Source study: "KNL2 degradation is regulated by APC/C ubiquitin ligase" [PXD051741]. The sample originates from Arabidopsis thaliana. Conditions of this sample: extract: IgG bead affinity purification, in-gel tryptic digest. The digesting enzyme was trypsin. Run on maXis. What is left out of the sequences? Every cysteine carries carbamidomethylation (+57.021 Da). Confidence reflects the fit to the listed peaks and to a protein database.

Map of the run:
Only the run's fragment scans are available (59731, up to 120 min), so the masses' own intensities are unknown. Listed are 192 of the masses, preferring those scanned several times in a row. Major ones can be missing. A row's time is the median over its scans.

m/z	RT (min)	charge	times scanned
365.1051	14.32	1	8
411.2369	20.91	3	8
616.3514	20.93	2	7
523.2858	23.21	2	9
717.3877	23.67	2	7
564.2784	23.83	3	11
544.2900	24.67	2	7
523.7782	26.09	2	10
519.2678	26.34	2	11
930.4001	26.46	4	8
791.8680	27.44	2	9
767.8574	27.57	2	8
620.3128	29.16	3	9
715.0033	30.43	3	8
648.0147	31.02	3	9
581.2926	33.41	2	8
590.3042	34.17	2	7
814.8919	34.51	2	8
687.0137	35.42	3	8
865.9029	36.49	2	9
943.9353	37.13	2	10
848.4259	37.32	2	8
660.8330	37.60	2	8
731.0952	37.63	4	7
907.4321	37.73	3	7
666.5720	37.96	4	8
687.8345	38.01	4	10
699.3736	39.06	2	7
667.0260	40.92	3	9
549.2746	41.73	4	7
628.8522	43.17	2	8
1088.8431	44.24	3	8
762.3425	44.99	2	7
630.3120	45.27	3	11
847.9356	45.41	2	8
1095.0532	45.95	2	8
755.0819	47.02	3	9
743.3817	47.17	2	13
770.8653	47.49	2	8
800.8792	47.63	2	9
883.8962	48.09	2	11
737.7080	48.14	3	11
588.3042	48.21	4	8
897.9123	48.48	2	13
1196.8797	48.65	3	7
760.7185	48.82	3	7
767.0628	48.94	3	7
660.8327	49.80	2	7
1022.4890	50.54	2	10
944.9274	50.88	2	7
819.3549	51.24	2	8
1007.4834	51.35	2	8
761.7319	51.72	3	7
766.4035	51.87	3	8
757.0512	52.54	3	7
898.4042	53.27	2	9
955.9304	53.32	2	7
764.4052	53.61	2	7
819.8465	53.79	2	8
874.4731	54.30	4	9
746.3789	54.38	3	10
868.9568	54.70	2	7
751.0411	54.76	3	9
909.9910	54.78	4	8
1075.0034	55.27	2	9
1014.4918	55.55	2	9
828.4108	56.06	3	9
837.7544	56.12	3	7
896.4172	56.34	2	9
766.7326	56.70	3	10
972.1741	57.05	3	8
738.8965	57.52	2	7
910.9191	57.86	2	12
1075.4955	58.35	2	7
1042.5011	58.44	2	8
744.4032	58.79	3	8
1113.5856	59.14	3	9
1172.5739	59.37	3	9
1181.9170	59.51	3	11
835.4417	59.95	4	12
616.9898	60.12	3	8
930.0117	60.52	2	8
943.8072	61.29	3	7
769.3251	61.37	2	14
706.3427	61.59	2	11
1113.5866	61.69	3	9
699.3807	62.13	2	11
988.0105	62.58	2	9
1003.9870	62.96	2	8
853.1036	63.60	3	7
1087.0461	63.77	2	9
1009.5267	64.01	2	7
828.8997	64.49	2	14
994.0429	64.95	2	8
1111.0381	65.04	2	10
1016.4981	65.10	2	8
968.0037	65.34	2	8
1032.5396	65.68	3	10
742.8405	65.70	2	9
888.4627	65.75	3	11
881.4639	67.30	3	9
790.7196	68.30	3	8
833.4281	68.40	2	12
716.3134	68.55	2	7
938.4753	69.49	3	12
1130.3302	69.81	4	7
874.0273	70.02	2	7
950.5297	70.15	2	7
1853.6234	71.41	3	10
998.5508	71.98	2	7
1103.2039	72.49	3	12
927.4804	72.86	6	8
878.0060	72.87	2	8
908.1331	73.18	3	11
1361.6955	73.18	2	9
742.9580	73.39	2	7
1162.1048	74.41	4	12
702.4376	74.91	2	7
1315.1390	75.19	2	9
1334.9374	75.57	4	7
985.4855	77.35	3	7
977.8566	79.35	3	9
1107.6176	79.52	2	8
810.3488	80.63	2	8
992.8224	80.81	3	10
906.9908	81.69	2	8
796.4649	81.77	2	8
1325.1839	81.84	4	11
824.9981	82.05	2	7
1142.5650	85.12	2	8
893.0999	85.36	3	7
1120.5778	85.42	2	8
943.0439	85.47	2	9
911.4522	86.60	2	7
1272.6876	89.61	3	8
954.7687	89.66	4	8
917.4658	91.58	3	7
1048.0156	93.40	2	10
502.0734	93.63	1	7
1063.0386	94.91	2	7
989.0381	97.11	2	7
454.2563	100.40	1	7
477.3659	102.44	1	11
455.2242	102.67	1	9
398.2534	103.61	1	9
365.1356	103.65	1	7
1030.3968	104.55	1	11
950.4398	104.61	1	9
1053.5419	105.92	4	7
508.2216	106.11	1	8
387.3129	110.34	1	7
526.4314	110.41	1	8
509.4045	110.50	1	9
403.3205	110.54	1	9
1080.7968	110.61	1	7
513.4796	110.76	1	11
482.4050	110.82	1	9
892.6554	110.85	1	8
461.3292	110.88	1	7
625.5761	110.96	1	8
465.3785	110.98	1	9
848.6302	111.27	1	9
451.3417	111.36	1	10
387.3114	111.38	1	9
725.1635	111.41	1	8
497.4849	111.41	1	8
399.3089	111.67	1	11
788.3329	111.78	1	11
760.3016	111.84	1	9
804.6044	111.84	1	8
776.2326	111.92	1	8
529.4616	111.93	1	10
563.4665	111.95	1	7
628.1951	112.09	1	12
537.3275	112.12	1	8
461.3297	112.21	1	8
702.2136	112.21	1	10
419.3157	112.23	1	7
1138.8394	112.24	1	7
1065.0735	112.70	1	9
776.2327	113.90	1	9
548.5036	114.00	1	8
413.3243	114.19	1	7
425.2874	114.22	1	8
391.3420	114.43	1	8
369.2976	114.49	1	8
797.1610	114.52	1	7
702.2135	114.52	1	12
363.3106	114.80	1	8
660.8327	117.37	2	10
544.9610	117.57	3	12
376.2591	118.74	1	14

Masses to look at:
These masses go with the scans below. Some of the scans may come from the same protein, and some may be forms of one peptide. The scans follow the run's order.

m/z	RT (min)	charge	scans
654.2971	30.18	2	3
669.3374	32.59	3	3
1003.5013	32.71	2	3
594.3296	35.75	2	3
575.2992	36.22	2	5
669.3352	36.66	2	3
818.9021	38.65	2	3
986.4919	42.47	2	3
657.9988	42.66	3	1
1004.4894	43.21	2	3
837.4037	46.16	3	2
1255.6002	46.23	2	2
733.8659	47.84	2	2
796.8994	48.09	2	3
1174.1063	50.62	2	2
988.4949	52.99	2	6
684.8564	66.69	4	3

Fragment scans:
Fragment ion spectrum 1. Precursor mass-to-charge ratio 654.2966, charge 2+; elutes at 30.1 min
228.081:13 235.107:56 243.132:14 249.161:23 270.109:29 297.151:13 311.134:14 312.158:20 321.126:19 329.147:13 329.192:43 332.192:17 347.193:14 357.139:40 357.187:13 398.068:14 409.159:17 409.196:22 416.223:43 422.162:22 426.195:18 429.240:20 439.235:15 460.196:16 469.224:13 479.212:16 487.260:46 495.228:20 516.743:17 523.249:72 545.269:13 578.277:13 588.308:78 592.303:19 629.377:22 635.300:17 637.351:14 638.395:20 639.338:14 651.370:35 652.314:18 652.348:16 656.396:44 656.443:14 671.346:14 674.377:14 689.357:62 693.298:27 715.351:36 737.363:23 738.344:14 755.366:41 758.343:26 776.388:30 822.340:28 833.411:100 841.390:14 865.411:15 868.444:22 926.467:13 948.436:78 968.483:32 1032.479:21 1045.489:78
Candidate: DFPDGSTTASPGR - confident, 99%
Identified fragments:
mz,ion
329.192,y3
416.223,y4
487.260,y5
588.308,y6
689.357,y7
776.388,y8
833.411,y9
948.436,y10
1045.489,y11
523.249,y11++
671.346,y7-H2O
235.107,a2
270.109,PDG internal
357.139,PDGS internal

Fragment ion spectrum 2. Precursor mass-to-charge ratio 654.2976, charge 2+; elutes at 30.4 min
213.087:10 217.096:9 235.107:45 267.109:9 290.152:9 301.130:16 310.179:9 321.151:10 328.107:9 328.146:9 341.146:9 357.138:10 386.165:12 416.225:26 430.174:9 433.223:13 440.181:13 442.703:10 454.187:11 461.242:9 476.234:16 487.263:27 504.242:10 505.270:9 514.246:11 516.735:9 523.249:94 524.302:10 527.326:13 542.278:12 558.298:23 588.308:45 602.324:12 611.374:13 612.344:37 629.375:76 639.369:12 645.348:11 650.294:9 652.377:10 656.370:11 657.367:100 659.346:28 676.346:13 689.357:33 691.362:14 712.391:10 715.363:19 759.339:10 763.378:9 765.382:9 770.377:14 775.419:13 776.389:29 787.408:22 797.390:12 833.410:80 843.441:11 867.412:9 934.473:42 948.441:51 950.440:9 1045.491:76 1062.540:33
The same precursor as scan 1 and at about the same time. The peaks in common include scan 1's y5, y6, y7, y8, y9, y10, y11 and y11++.
Candidate: DFPDGSTTASPGR - confident, 99%
Identified fragments:
mz,ion
416.225,y4
487.263,y5
588.308,y6
689.357,y7
776.389,y8
833.410,y9
948.441,y10
1045.491,y11
523.249,y11++
514.246,y11-H2O++
235.107,a2
357.138,PDGS internal

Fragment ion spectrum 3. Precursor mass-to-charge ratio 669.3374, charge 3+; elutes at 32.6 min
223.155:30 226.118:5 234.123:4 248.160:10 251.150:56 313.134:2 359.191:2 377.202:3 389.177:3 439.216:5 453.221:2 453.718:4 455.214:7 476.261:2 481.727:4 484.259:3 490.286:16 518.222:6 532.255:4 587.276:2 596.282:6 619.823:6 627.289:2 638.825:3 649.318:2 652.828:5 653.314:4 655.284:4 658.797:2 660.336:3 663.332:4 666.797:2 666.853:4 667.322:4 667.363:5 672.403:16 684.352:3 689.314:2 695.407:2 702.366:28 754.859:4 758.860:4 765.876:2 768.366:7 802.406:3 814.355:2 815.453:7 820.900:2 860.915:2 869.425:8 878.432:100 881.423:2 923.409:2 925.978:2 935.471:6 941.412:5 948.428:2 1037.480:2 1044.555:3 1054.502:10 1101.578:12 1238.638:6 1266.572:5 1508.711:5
Candidate: HLPQYEHGTQLPDLETK - confident, 99%
Identified fragments:
mz,ion
248.160,y2
377.202,y3
490.286,y4
702.366,y6
815.453,y7
1044.555,y9
1101.578,y10
1238.638,y11
619.823,y11++
684.352,y12++
765.876,y13++
878.432,y15++
251.150,b2
476.261,b4
768.366,b6
453.221,b7++
481.727,b8++
532.255,b9++
596.282,b10++
652.828,b11++
758.860,b13++
359.191,y3-H2O
820.900,y14-H2O++
869.425,y15-H2O++
925.978,y16-H2O++
587.276,b10-H2O++
223.155,a2
663.332,p-H2O+++
226.118,PQ internal
455.214,PDLE internal
518.222,PQYE internal
655.284,PQYEH internal

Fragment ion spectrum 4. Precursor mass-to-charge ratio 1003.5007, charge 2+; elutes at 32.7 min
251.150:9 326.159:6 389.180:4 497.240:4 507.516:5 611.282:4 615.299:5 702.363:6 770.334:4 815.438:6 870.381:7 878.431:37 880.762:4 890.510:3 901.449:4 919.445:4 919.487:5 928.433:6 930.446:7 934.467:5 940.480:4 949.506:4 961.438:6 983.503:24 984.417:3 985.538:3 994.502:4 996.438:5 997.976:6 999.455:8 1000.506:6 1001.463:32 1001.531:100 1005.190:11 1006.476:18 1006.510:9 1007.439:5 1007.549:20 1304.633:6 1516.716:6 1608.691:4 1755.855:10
Same neutral mass as scan 3, at another charge and at about the same time. Recurring here: scan 3's b2, y6, y7 and y15++.
Candidate: HLPQYEHGTQLPDLETK - probable, 90%
Identified fragments:
mz,ion
702.363,y6
815.438,y7
1755.855,y15
878.431,y15++
251.150,b2
1304.633,b11
1516.716,b13
930.446,b16++
994.502,p-H2O++
389.180,PQY internal

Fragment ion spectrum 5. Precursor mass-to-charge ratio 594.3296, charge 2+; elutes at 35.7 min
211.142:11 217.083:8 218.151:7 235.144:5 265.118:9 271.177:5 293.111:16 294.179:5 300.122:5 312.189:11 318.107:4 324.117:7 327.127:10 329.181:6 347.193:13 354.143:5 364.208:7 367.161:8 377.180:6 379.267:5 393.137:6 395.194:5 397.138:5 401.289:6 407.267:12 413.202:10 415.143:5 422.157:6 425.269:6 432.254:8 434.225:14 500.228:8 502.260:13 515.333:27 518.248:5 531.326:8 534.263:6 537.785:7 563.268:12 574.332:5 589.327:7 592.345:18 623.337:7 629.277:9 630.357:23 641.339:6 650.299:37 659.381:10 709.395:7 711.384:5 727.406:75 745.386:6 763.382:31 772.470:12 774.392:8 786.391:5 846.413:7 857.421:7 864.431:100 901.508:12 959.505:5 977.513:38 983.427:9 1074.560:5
Candidate: LPITLSESEAK - confident, 99%
Identified fragments:
mz,ion
218.151,y2
347.193,y3
434.225,y4
563.268,y5
650.299,y6
763.382,y7
864.431,y8
977.513,y9
1074.560,y10
537.785,y10++
211.142,b2
425.269,b4
329.181,y3-H2O
846.413,y8-H2O
959.505,y9-H2O
407.267,b4-H2O
217.083,SE internal
294.179,PIT-H2O internal
312.189,PIT internal

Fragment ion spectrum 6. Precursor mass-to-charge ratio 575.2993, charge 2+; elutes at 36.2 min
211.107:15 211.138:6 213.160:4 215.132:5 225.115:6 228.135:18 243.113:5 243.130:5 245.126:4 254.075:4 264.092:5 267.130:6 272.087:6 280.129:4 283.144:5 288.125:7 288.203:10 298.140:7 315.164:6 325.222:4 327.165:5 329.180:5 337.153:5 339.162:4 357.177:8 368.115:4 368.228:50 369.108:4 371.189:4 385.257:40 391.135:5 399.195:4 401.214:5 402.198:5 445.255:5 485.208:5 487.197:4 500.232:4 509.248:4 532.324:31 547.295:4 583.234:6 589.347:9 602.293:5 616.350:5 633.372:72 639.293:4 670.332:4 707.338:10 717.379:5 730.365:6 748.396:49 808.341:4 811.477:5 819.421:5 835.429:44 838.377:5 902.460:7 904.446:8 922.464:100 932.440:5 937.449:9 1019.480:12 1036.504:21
Candidate: LNSSDTFPLR - confident, 99%
Identified fragments:
mz,ion
288.203,y2
385.257,y3
532.324,y4
633.372,y5
748.396,y6
835.429,y7
922.464,y8
1036.504,y9
228.135,b2
315.164,b3
402.198,b4
368.228,y3-NH3
616.350,y5-NH3
904.446,y8-H2O
1019.480,y9-NH3
211.107,b2-NH3
298.140,b3-NH3

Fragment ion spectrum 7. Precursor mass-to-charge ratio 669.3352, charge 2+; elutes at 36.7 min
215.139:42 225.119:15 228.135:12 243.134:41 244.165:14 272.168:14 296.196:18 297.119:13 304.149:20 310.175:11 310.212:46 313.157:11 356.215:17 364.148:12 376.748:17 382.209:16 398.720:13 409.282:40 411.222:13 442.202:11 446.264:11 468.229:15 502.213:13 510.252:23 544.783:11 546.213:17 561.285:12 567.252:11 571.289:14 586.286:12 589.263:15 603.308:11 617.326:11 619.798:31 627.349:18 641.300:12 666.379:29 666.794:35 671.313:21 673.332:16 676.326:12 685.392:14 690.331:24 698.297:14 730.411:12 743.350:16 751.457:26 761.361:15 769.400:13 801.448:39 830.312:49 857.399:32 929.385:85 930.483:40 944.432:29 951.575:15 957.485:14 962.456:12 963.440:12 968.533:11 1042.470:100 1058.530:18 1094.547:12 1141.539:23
Candidate: VPVLVCCEAYK - confident, 99%
Identified fragments:
mz,ion
310.175,y2
510.252,y4
830.312,y6
929.385,y7
1042.470,y8
1141.539,y9
619.798,y10++
296.196,b3
409.282,b4
310.212,PVL internal
364.148,EAY internal

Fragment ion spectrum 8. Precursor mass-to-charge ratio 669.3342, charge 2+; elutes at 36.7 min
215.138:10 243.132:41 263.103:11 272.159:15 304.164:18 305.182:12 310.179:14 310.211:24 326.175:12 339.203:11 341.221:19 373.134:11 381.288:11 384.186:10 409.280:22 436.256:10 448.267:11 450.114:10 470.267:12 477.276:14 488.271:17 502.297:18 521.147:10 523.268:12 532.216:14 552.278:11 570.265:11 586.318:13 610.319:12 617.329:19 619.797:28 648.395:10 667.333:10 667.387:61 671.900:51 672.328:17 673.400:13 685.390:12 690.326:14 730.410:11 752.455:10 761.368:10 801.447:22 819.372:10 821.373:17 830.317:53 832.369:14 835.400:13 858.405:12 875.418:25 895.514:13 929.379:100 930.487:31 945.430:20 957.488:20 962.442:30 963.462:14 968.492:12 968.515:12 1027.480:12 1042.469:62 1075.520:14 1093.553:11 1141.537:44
Same precursor as scan 7 and at about the same time. The peaks in common include that scan's b4, y2, y6, y7, y8, y9 and y10++.
Candidate: VPVLVCCEAYK - confident, 99%
Identified fragments:
mz,ion
310.179,y2
830.317,y6
929.379,y7
1042.469,y8
1141.537,y9
619.797,y10++
409.280,b4
381.288,a4
310.211,PVL internal
450.114,CCE internal
521.147,CCEA internal

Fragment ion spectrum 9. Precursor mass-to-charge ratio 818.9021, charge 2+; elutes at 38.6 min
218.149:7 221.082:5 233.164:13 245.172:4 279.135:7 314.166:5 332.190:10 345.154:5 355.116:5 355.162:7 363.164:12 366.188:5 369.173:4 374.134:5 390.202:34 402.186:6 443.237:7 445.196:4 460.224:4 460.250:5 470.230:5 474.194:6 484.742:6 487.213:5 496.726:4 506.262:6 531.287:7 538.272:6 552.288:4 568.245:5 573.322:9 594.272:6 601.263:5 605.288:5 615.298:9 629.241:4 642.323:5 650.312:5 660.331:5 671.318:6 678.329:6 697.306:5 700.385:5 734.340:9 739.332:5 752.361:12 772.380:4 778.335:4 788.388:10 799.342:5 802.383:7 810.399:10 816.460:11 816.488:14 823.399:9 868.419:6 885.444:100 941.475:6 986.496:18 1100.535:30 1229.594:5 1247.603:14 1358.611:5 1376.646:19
Candidate: unknown

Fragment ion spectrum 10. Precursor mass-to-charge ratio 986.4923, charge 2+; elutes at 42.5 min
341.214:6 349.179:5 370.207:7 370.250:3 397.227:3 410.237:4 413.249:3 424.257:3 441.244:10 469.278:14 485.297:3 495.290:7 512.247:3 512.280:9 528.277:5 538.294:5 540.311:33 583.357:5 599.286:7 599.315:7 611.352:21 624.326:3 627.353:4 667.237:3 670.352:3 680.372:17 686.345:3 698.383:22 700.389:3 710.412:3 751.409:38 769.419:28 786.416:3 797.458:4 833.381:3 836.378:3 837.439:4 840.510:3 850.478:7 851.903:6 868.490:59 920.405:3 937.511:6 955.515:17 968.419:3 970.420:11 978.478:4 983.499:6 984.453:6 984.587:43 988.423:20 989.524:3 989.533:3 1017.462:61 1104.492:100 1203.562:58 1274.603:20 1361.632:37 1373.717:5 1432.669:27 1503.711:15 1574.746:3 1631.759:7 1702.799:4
Candidate: VAVAGAAASAVSPSSFSYSSR - confident, 99%
Identified fragments:
mz,ion
349.179,y3
512.247,y4
599.286,y5
833.381,y7
920.405,y8
1017.462,y9
1104.492,y10
1203.562,y11
1274.603,y12
1361.632,y13
1432.669,y14
1503.711,y15
1574.746,y16
1631.759,y17
1702.799,y18
851.903,y18++
341.214,b4
469.278,b6
540.311,b7
611.352,b8
698.383,b9
769.419,b10
868.490,b11
955.515,b12
1373.717,b16
680.372,b9-H2O
751.409,b10-H2O
850.478,b11-H2O
937.511,b12-H2O
583.357,a8

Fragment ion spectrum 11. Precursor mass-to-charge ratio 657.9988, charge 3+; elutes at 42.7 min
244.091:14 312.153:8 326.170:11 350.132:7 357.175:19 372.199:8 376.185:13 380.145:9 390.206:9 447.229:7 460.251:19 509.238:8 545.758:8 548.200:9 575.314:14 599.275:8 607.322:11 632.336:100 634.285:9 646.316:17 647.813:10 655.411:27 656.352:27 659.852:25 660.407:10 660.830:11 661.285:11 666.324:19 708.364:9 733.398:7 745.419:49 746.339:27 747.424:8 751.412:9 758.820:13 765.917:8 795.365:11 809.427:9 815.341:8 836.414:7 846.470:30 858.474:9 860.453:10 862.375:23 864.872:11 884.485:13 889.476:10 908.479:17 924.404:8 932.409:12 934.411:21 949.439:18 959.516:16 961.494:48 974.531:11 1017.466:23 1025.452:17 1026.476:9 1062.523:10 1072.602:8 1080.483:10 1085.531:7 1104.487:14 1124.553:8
Same neutral mass as scan 10, in a different charge state and at about the same time. Recurring here: scan 10's y5, y9 and y10.
Candidate: VAVAGAAASAVSPSSFSYSSR - possible, 60%
Identified fragments:
mz,ion
599.275,y5
746.339,y6
1017.466,y9
509.238,y9++
1104.487,y10
751.412,b10-H2O

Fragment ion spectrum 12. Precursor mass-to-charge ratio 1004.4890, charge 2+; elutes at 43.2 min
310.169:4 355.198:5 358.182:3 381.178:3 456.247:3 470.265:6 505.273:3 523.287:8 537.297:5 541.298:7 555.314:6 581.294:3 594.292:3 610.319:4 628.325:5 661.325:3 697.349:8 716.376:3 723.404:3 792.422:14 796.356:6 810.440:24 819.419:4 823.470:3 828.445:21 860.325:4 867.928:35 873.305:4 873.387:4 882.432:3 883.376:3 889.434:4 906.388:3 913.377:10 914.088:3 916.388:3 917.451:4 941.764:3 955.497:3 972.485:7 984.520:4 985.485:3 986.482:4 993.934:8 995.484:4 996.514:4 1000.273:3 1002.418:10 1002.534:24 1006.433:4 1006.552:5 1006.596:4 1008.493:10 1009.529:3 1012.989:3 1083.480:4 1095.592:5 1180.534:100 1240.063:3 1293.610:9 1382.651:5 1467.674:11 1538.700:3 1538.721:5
Candidate: SSVPVASSLPGIGM(+15.99)DSM(+15.99)AAAK - confident, 99%
Identified fragments:
mz,ion
594.292,y6
913.377,y9
1083.480,y11
1180.534,y12
1293.610,y13
1467.674,y15
1538.721,y16
867.928,y18++
917.451,y19++
470.265,b5
541.298,b6
628.325,b7
828.445,b9
1095.592,b12
523.287,b6-H2O
610.319,b7-H2O
697.349,b8-H2O
810.440,b9-H2O
972.485,p-CH4SO++
995.484,p-H2O++
355.198,PVAS internal
555.314,PVASSL internal

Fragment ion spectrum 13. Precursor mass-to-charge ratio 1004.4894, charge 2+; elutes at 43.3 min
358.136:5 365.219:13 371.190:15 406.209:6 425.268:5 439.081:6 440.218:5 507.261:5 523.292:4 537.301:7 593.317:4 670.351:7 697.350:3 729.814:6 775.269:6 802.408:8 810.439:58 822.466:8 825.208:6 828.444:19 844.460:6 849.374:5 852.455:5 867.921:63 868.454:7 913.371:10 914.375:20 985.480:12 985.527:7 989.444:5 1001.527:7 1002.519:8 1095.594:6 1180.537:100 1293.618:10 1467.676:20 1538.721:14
Same precursor as scan 12 and at about the same time. Recurring here: that scan's b9, b12, y9, y12, y13, y15, y16 and y18++.
Candidate: SSVPVASSLPGIGM(+15.99)DSM(+15.99)AAAK - probable, 90%
Identified fragments:
mz,ion
507.261,y5
913.371,y9
1180.537,y12
1293.618,y13
1467.676,y15
1538.721,y16
867.921,y18++
371.190,b4
828.444,b9
1095.594,b12
849.374,y9-CH4SO
523.292,b6-H2O
697.350,b8-H2O
810.439,b9-H2O

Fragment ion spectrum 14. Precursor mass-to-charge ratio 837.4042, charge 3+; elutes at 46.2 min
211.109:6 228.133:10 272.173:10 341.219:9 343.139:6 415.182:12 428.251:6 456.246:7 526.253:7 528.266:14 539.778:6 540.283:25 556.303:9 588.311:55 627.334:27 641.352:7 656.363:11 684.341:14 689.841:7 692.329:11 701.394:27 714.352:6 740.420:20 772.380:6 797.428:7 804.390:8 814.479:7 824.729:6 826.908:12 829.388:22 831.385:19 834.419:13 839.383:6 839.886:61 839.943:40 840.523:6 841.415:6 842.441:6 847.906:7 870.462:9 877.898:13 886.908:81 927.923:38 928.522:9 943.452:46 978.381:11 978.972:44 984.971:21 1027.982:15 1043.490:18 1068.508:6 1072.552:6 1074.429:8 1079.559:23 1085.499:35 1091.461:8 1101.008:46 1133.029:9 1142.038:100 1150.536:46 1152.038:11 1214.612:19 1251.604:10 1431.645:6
Candidate: VQLDSICSNELGDPNAISEVHGR - probable, 90%
Identified fragments:
mz,ion
684.341,y6
797.428,y7
1079.559,y10
540.283,y10++
1251.604,y12
804.390,y15++
847.906,y16++
927.923,y17++
1027.982,y19++
1085.499,y20++
1142.038,y21++
228.133,b2
341.219,b3
456.246,b4
656.363,b6
1431.645,b13
1133.029,y21-H2O++
211.109,b2-NH3
526.253,b5-NH3
428.251,a4
415.182,ELGD internal

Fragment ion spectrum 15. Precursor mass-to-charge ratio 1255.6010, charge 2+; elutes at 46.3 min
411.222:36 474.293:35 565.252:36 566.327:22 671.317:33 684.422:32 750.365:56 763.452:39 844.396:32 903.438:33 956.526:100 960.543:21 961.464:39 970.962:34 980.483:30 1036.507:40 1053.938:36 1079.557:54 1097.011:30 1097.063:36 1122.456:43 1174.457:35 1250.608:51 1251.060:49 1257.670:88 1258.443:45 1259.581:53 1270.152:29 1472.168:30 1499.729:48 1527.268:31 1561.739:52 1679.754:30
Candidate: VQLDSICSNELGDPNAISEVHGR - possible, 60%
Identified fragments:
mz,ion
1079.557,y10
903.438,b8
1259.581,b11

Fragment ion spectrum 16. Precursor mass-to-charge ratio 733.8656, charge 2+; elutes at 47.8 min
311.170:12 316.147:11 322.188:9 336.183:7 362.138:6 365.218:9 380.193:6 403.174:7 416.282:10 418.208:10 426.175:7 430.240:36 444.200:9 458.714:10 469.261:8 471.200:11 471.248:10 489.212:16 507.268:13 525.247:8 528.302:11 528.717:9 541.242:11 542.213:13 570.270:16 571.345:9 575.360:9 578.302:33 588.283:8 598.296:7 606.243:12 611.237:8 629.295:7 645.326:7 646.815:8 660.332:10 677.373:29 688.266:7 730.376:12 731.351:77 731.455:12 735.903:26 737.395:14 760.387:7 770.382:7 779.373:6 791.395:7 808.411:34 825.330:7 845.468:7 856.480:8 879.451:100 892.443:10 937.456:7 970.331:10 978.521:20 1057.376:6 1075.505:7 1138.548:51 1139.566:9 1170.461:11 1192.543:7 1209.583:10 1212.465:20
Candidate: VGTACVAMVANAFR - confident, 99%
Identified fragments:
mz,ion
322.188,y2
507.268,y4
578.302,y5
677.373,y6
808.411,y7
879.451,y8
978.521,y9
1138.548,y10
1209.583,y11
489.212,b5
588.283,b6
791.395,y7-NH3
646.815,y12-H2O++
311.170,b4-H2O
471.200,b5-H2O
570.270,b6-H2O

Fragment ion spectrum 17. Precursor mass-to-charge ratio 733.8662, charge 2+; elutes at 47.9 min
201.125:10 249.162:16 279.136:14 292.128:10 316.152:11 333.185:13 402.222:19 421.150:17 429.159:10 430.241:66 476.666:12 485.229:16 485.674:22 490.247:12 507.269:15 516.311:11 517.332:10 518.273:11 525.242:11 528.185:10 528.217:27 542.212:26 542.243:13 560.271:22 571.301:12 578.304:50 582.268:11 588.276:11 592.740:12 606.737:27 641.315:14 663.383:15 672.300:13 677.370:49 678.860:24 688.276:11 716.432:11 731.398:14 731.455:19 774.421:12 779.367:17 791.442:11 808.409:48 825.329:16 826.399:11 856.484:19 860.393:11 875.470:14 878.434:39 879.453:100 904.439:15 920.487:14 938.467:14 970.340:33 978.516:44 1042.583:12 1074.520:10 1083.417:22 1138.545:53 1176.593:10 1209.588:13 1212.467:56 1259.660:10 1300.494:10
The same precursor as scan 16 and at about the same time. The peaks in common include scan 16's y4, y5, y6, y7, y8, y9, y10 and y11.
Candidate: VGTACVAMVANAFR - confident, 99%
Identified fragments:
mz,ion
507.269,y4
578.304,y5
677.370,y6
808.409,y7
879.453,y8
978.516,y9
1138.545,y10
1209.588,y11
588.276,b6
1074.520,b11
490.247,y4-NH3
641.315,b7-H2O

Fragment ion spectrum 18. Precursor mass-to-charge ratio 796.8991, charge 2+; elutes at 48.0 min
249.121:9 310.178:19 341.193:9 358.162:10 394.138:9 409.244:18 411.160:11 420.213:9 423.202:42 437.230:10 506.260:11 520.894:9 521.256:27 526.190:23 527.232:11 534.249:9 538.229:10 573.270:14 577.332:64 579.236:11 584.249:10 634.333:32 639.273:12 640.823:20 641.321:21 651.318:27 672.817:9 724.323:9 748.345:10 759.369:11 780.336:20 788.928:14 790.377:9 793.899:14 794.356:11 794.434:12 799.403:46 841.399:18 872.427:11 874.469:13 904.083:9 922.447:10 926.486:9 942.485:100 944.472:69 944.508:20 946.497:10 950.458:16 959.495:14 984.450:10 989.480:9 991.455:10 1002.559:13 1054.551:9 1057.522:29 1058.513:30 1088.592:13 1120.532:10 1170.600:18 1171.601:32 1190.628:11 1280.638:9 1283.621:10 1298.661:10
Candidate: FFQLDPMHPAVYK - confident, 99%
Identified fragments:
mz,ion
310.178,y2
409.244,y3
577.332,y5
942.485,y8
1057.522,y9
1170.600,y10
1298.661,y11
423.202,b3
651.318,b5
1283.621,b11
1280.638,y11-H2O
640.823,y11-H2O++
641.321,y11-NH3++
534.249,PMHPA internal

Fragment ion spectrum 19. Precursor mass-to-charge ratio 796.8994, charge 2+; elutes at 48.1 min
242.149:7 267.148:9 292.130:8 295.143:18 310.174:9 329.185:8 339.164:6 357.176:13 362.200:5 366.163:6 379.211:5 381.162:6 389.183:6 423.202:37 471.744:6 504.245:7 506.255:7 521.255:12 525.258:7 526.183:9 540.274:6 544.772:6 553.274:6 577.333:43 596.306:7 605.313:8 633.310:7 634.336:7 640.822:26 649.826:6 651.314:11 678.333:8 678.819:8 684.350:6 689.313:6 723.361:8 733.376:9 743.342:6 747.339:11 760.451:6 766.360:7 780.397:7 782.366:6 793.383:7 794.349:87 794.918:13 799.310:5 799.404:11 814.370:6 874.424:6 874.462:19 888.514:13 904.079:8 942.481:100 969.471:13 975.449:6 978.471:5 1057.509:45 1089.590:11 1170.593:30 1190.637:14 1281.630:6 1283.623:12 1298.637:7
The same precursor as scan 18 and at about the same time. Recurring here: scan 18's b5, b11, y2, y5, y8, y9, y10 and y11.
Candidate: FFQLDPMHPAVYK - confident, 99%
Identified fragments:
mz,ion
310.174,y2
577.333,y5
942.481,y8
471.744,y8++
1057.509,y9
1170.593,y10
1298.637,y11
649.826,y11++
723.361,y12++
295.143,b2
423.202,b3
651.314,b5
1283.623,b11
1281.630,y11-NH3
640.822,y11-H2O++
633.310,b5-H2O
267.148,a2
242.149,QL internal
357.176,QLD internal
504.245,FQLD internal

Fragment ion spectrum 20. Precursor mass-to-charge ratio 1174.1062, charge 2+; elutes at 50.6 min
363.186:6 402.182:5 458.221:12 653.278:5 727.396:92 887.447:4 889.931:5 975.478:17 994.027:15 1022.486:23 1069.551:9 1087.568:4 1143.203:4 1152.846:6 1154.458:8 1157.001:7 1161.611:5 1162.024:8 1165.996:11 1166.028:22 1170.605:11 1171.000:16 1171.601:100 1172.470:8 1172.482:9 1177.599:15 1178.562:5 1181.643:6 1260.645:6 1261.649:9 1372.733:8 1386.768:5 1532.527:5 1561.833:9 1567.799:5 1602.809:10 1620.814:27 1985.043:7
Candidate: SSSVPASGLTTVSVVTM(+15.99)PPGLSEK - probable, 90%
Identified fragments:
mz,ion
363.186,y3
727.396,y7
975.478,y9
1260.645,y12
1561.833,y15
994.027,y20++
458.221,b5
887.447,b10
1087.568,b12
1372.733,b15
1620.814,b17
1985.043,b21
1069.551,b12-H2O
1602.809,b17-H2O
1261.649,y12 iso1

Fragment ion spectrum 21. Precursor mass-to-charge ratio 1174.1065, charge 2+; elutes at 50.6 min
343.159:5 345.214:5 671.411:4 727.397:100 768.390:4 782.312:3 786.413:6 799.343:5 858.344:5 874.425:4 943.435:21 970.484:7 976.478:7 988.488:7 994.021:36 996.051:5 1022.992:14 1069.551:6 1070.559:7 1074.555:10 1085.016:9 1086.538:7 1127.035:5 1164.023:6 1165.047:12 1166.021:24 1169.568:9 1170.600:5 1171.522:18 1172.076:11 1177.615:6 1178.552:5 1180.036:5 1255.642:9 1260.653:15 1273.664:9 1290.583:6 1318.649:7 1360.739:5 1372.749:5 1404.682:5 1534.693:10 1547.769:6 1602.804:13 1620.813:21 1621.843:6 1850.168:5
Same precursor as scan 20 and at about the same time. The peaks in common include that scan's b15, b17, y7, y12 and y20++.
Candidate: SSSVPASGLTTVSVVTM(+15.99)PPGLSEK - probable, 90%
Identified fragments:
mz,ion
727.397,y7
874.425,y8
1074.555,y10
1260.653,y12
994.021,y20++
786.413,b9
988.488,b11
1273.664,b14
1372.749,b15
1620.813,b17
343.159,b4-H2O
768.390,b9-H2O
970.484,b11-H2O
1069.551,b12-H2O
1255.642,b14-H2O
1602.804,b17-H2O
1070.559,b12-H2O iso1
Looks chimeric with: NVYYCVGTAYVLPEENEPTK, charge 2, m/z 1173.55; its peaks: y3 345.214, b6 799.343, y8 943.435, b11 1290.583, y11 1318.649

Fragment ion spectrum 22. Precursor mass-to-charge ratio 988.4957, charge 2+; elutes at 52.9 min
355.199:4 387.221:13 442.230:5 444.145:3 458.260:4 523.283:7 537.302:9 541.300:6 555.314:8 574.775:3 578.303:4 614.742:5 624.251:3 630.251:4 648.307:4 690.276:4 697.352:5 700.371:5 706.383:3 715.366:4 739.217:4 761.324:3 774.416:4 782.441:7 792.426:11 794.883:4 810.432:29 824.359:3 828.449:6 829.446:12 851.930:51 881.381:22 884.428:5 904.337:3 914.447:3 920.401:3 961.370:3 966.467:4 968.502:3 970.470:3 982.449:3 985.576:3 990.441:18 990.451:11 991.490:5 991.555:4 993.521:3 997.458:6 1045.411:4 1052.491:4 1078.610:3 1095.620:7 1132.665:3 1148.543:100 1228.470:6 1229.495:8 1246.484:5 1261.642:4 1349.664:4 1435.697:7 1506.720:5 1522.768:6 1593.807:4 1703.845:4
Against scan 12, this peptide measures about 31.99 Da lighter. The peaks in common include scan 12's b6 and b9. Moved by the same mass: that scan's y9 to 881.381, y12 to 1148.543, y13 to 1261.642, y15 to 1435.697, y16 to 1506.720.
Candidate: SSVPVASSLPGIGMDSMAAAK - probable, 90%
Identified fragments:
mz,ion
578.303,y6
824.359,y8
881.381,y9
1148.543,y12
574.775,y12++
1261.642,y13
1435.697,y15
1506.720,y16
851.930,y18++
541.300,b6
715.366,b8
828.449,b9
1095.620,b12
794.883,y17-NH3++
523.283,b6-H2O
697.352,b8-H2O
810.432,b9-H2O
355.199,PVAS internal
442.230,PVASS internal
555.314,PVASSL internal

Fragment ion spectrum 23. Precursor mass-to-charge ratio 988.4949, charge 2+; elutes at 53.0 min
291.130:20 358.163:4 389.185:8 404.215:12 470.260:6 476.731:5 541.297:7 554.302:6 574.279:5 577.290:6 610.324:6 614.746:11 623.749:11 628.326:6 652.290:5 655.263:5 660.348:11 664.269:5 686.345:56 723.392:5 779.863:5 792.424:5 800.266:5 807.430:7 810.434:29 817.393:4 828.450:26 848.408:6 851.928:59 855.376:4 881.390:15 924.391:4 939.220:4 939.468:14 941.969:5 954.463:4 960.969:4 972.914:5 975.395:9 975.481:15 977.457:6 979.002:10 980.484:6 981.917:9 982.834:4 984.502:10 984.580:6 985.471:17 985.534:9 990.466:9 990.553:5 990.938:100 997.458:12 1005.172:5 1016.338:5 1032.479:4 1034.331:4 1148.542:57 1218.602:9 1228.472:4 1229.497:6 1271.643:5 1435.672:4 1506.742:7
Same precursor as scan 22 and at about the same time. Recurring here: scan 22's b6, b9, y9, y12, y15, y16 and y18++.
Candidate: SSVPVASSLPGIGMDSMAAAK - probable, 90%
Identified fragments:
mz,ion
881.390,y9
1148.542,y12
1435.672,y15
1506.742,y16
851.928,y18++
470.260,b5
541.297,b6
628.326,b7
828.450,b9
977.457,y10-NH3
610.324,b7-H2O
810.434,b9-H2O

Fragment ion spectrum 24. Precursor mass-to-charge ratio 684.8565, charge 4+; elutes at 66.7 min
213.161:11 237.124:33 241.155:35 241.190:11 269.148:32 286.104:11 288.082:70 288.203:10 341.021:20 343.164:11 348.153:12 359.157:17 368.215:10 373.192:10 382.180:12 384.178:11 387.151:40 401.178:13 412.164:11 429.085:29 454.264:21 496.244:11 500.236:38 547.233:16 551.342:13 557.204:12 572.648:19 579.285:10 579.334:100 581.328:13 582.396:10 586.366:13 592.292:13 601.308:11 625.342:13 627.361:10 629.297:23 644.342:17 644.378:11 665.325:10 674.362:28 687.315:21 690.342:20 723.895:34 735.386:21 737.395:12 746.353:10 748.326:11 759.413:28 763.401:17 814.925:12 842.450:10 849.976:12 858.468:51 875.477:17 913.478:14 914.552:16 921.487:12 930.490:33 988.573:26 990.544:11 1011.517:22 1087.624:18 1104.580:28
Candidate: DGDVLLTYGSPTAVEMVILHAHELR - possible, 50%; alternatively DGDVLLTYGSPTAVEMVLLHAHELR - possible, 50%
Mass alone cannot separate the I and L versions.
Identified fragments, taking the likeliest candidate:
mz,ion
288.203,y2
625.342,y5
875.477,y7
988.573,y8
1087.624,y9
674.362,y11++
723.895,y12++
759.413,y13++
858.468,y15++
572.648,y15+++
930.490,y17++
288.082,b3
387.151,b4
500.236,b5
269.148,y4-NH3++
373.192,y6-NH3++
921.487,y17-H2O++
359.157,a4
343.164,GSPT internal
629.297,PTAVEM internal

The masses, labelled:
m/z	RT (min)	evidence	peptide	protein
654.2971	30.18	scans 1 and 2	DFPDGSTTASPGR	Translation initiation factor eIF2B subunit delta (A0A654G655)
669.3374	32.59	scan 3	HLPQYEHGTQLPDLETK	Translation initiation factor eIF2B subunit delta (A0A654G655)
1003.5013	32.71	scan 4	HLPQYEHGTQLPDLETK	Translation initiation factor eIF2B subunit delta (A0A654G655)
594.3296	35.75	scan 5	LPITLSESEAK	Translation initiation factor eIF2B subunit delta (A0A654G655)
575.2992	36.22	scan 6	LNSSDTFPLR	Translation initiation factor eIF2B subunit delta (A0A654G655)
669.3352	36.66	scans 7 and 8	VPVLVCCEAYK	Translation initiation factor eIF2B subunit delta (A0A654G655)
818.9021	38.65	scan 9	unknown	-
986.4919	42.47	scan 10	VAVAGAAASAVSPSSFSYSSR	Translation initiation factor eIF2B subunit delta (A0A654G655)
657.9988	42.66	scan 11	VAVAGAAASAVSPSSFSYSSR (uncertain)	Translation initiation factor eIF2B subunit delta (A0A654G655), if the peptide is right
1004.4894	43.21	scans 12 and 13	SSVPVASSLPGIGM(+15.99)DSM(+15.99)AAAK	Translation initiation factor eIF2B subunit delta (A0A654G655)
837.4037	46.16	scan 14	VQLDSICSNELGDPNAISEVHGR	Translation initiation factor eIF2B subunit delta (A0A654G655)
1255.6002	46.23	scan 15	VQLDSICSNELGDPNAISEVHGR (uncertain)	Translation initiation factor eIF2B subunit delta (A0A654G655), if the peptide is right
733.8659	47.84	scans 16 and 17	VGTACVAMVANAFR	Translation initiation factor eIF2B subunit delta (A0A654G655)
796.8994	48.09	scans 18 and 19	FFQLDPMHPAVYK	Translation initiation factor eIF2B subunit delta (A0A654G655)
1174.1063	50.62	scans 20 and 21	SSSVPASGLTTVSVVTM(+15.99)PPGLSEK	Translation initiation factor eIF2B subunit delta (A0A654G655)
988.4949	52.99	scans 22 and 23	SSVPVASSLPGIGMDSMAAAK	Translation initiation factor eIF2B subunit delta (A0A654G655)
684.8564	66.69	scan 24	DGDVLLTYGSPTAVEMVILHAHELR (I or L uncertain)	Translation initiation factor eIF2B subunit delta (A0A654G655)

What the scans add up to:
- Scans 1, 2, 3, 4, 5, 6, 7, 8, 10, 12, 13, 14, 16, 17, 18, 19, 20, 21, 22, 23 and 24: 12 peptides of Translation initiation factor eIF2B subunit delta (At5g38640, A0A654G655). These scans cover residues 67-97, 99-111, 120-164, 294-323, 401-411, 443-467, 532-556 and 561-583 of its 642 residues. Scans 11 and 15 may belong here too.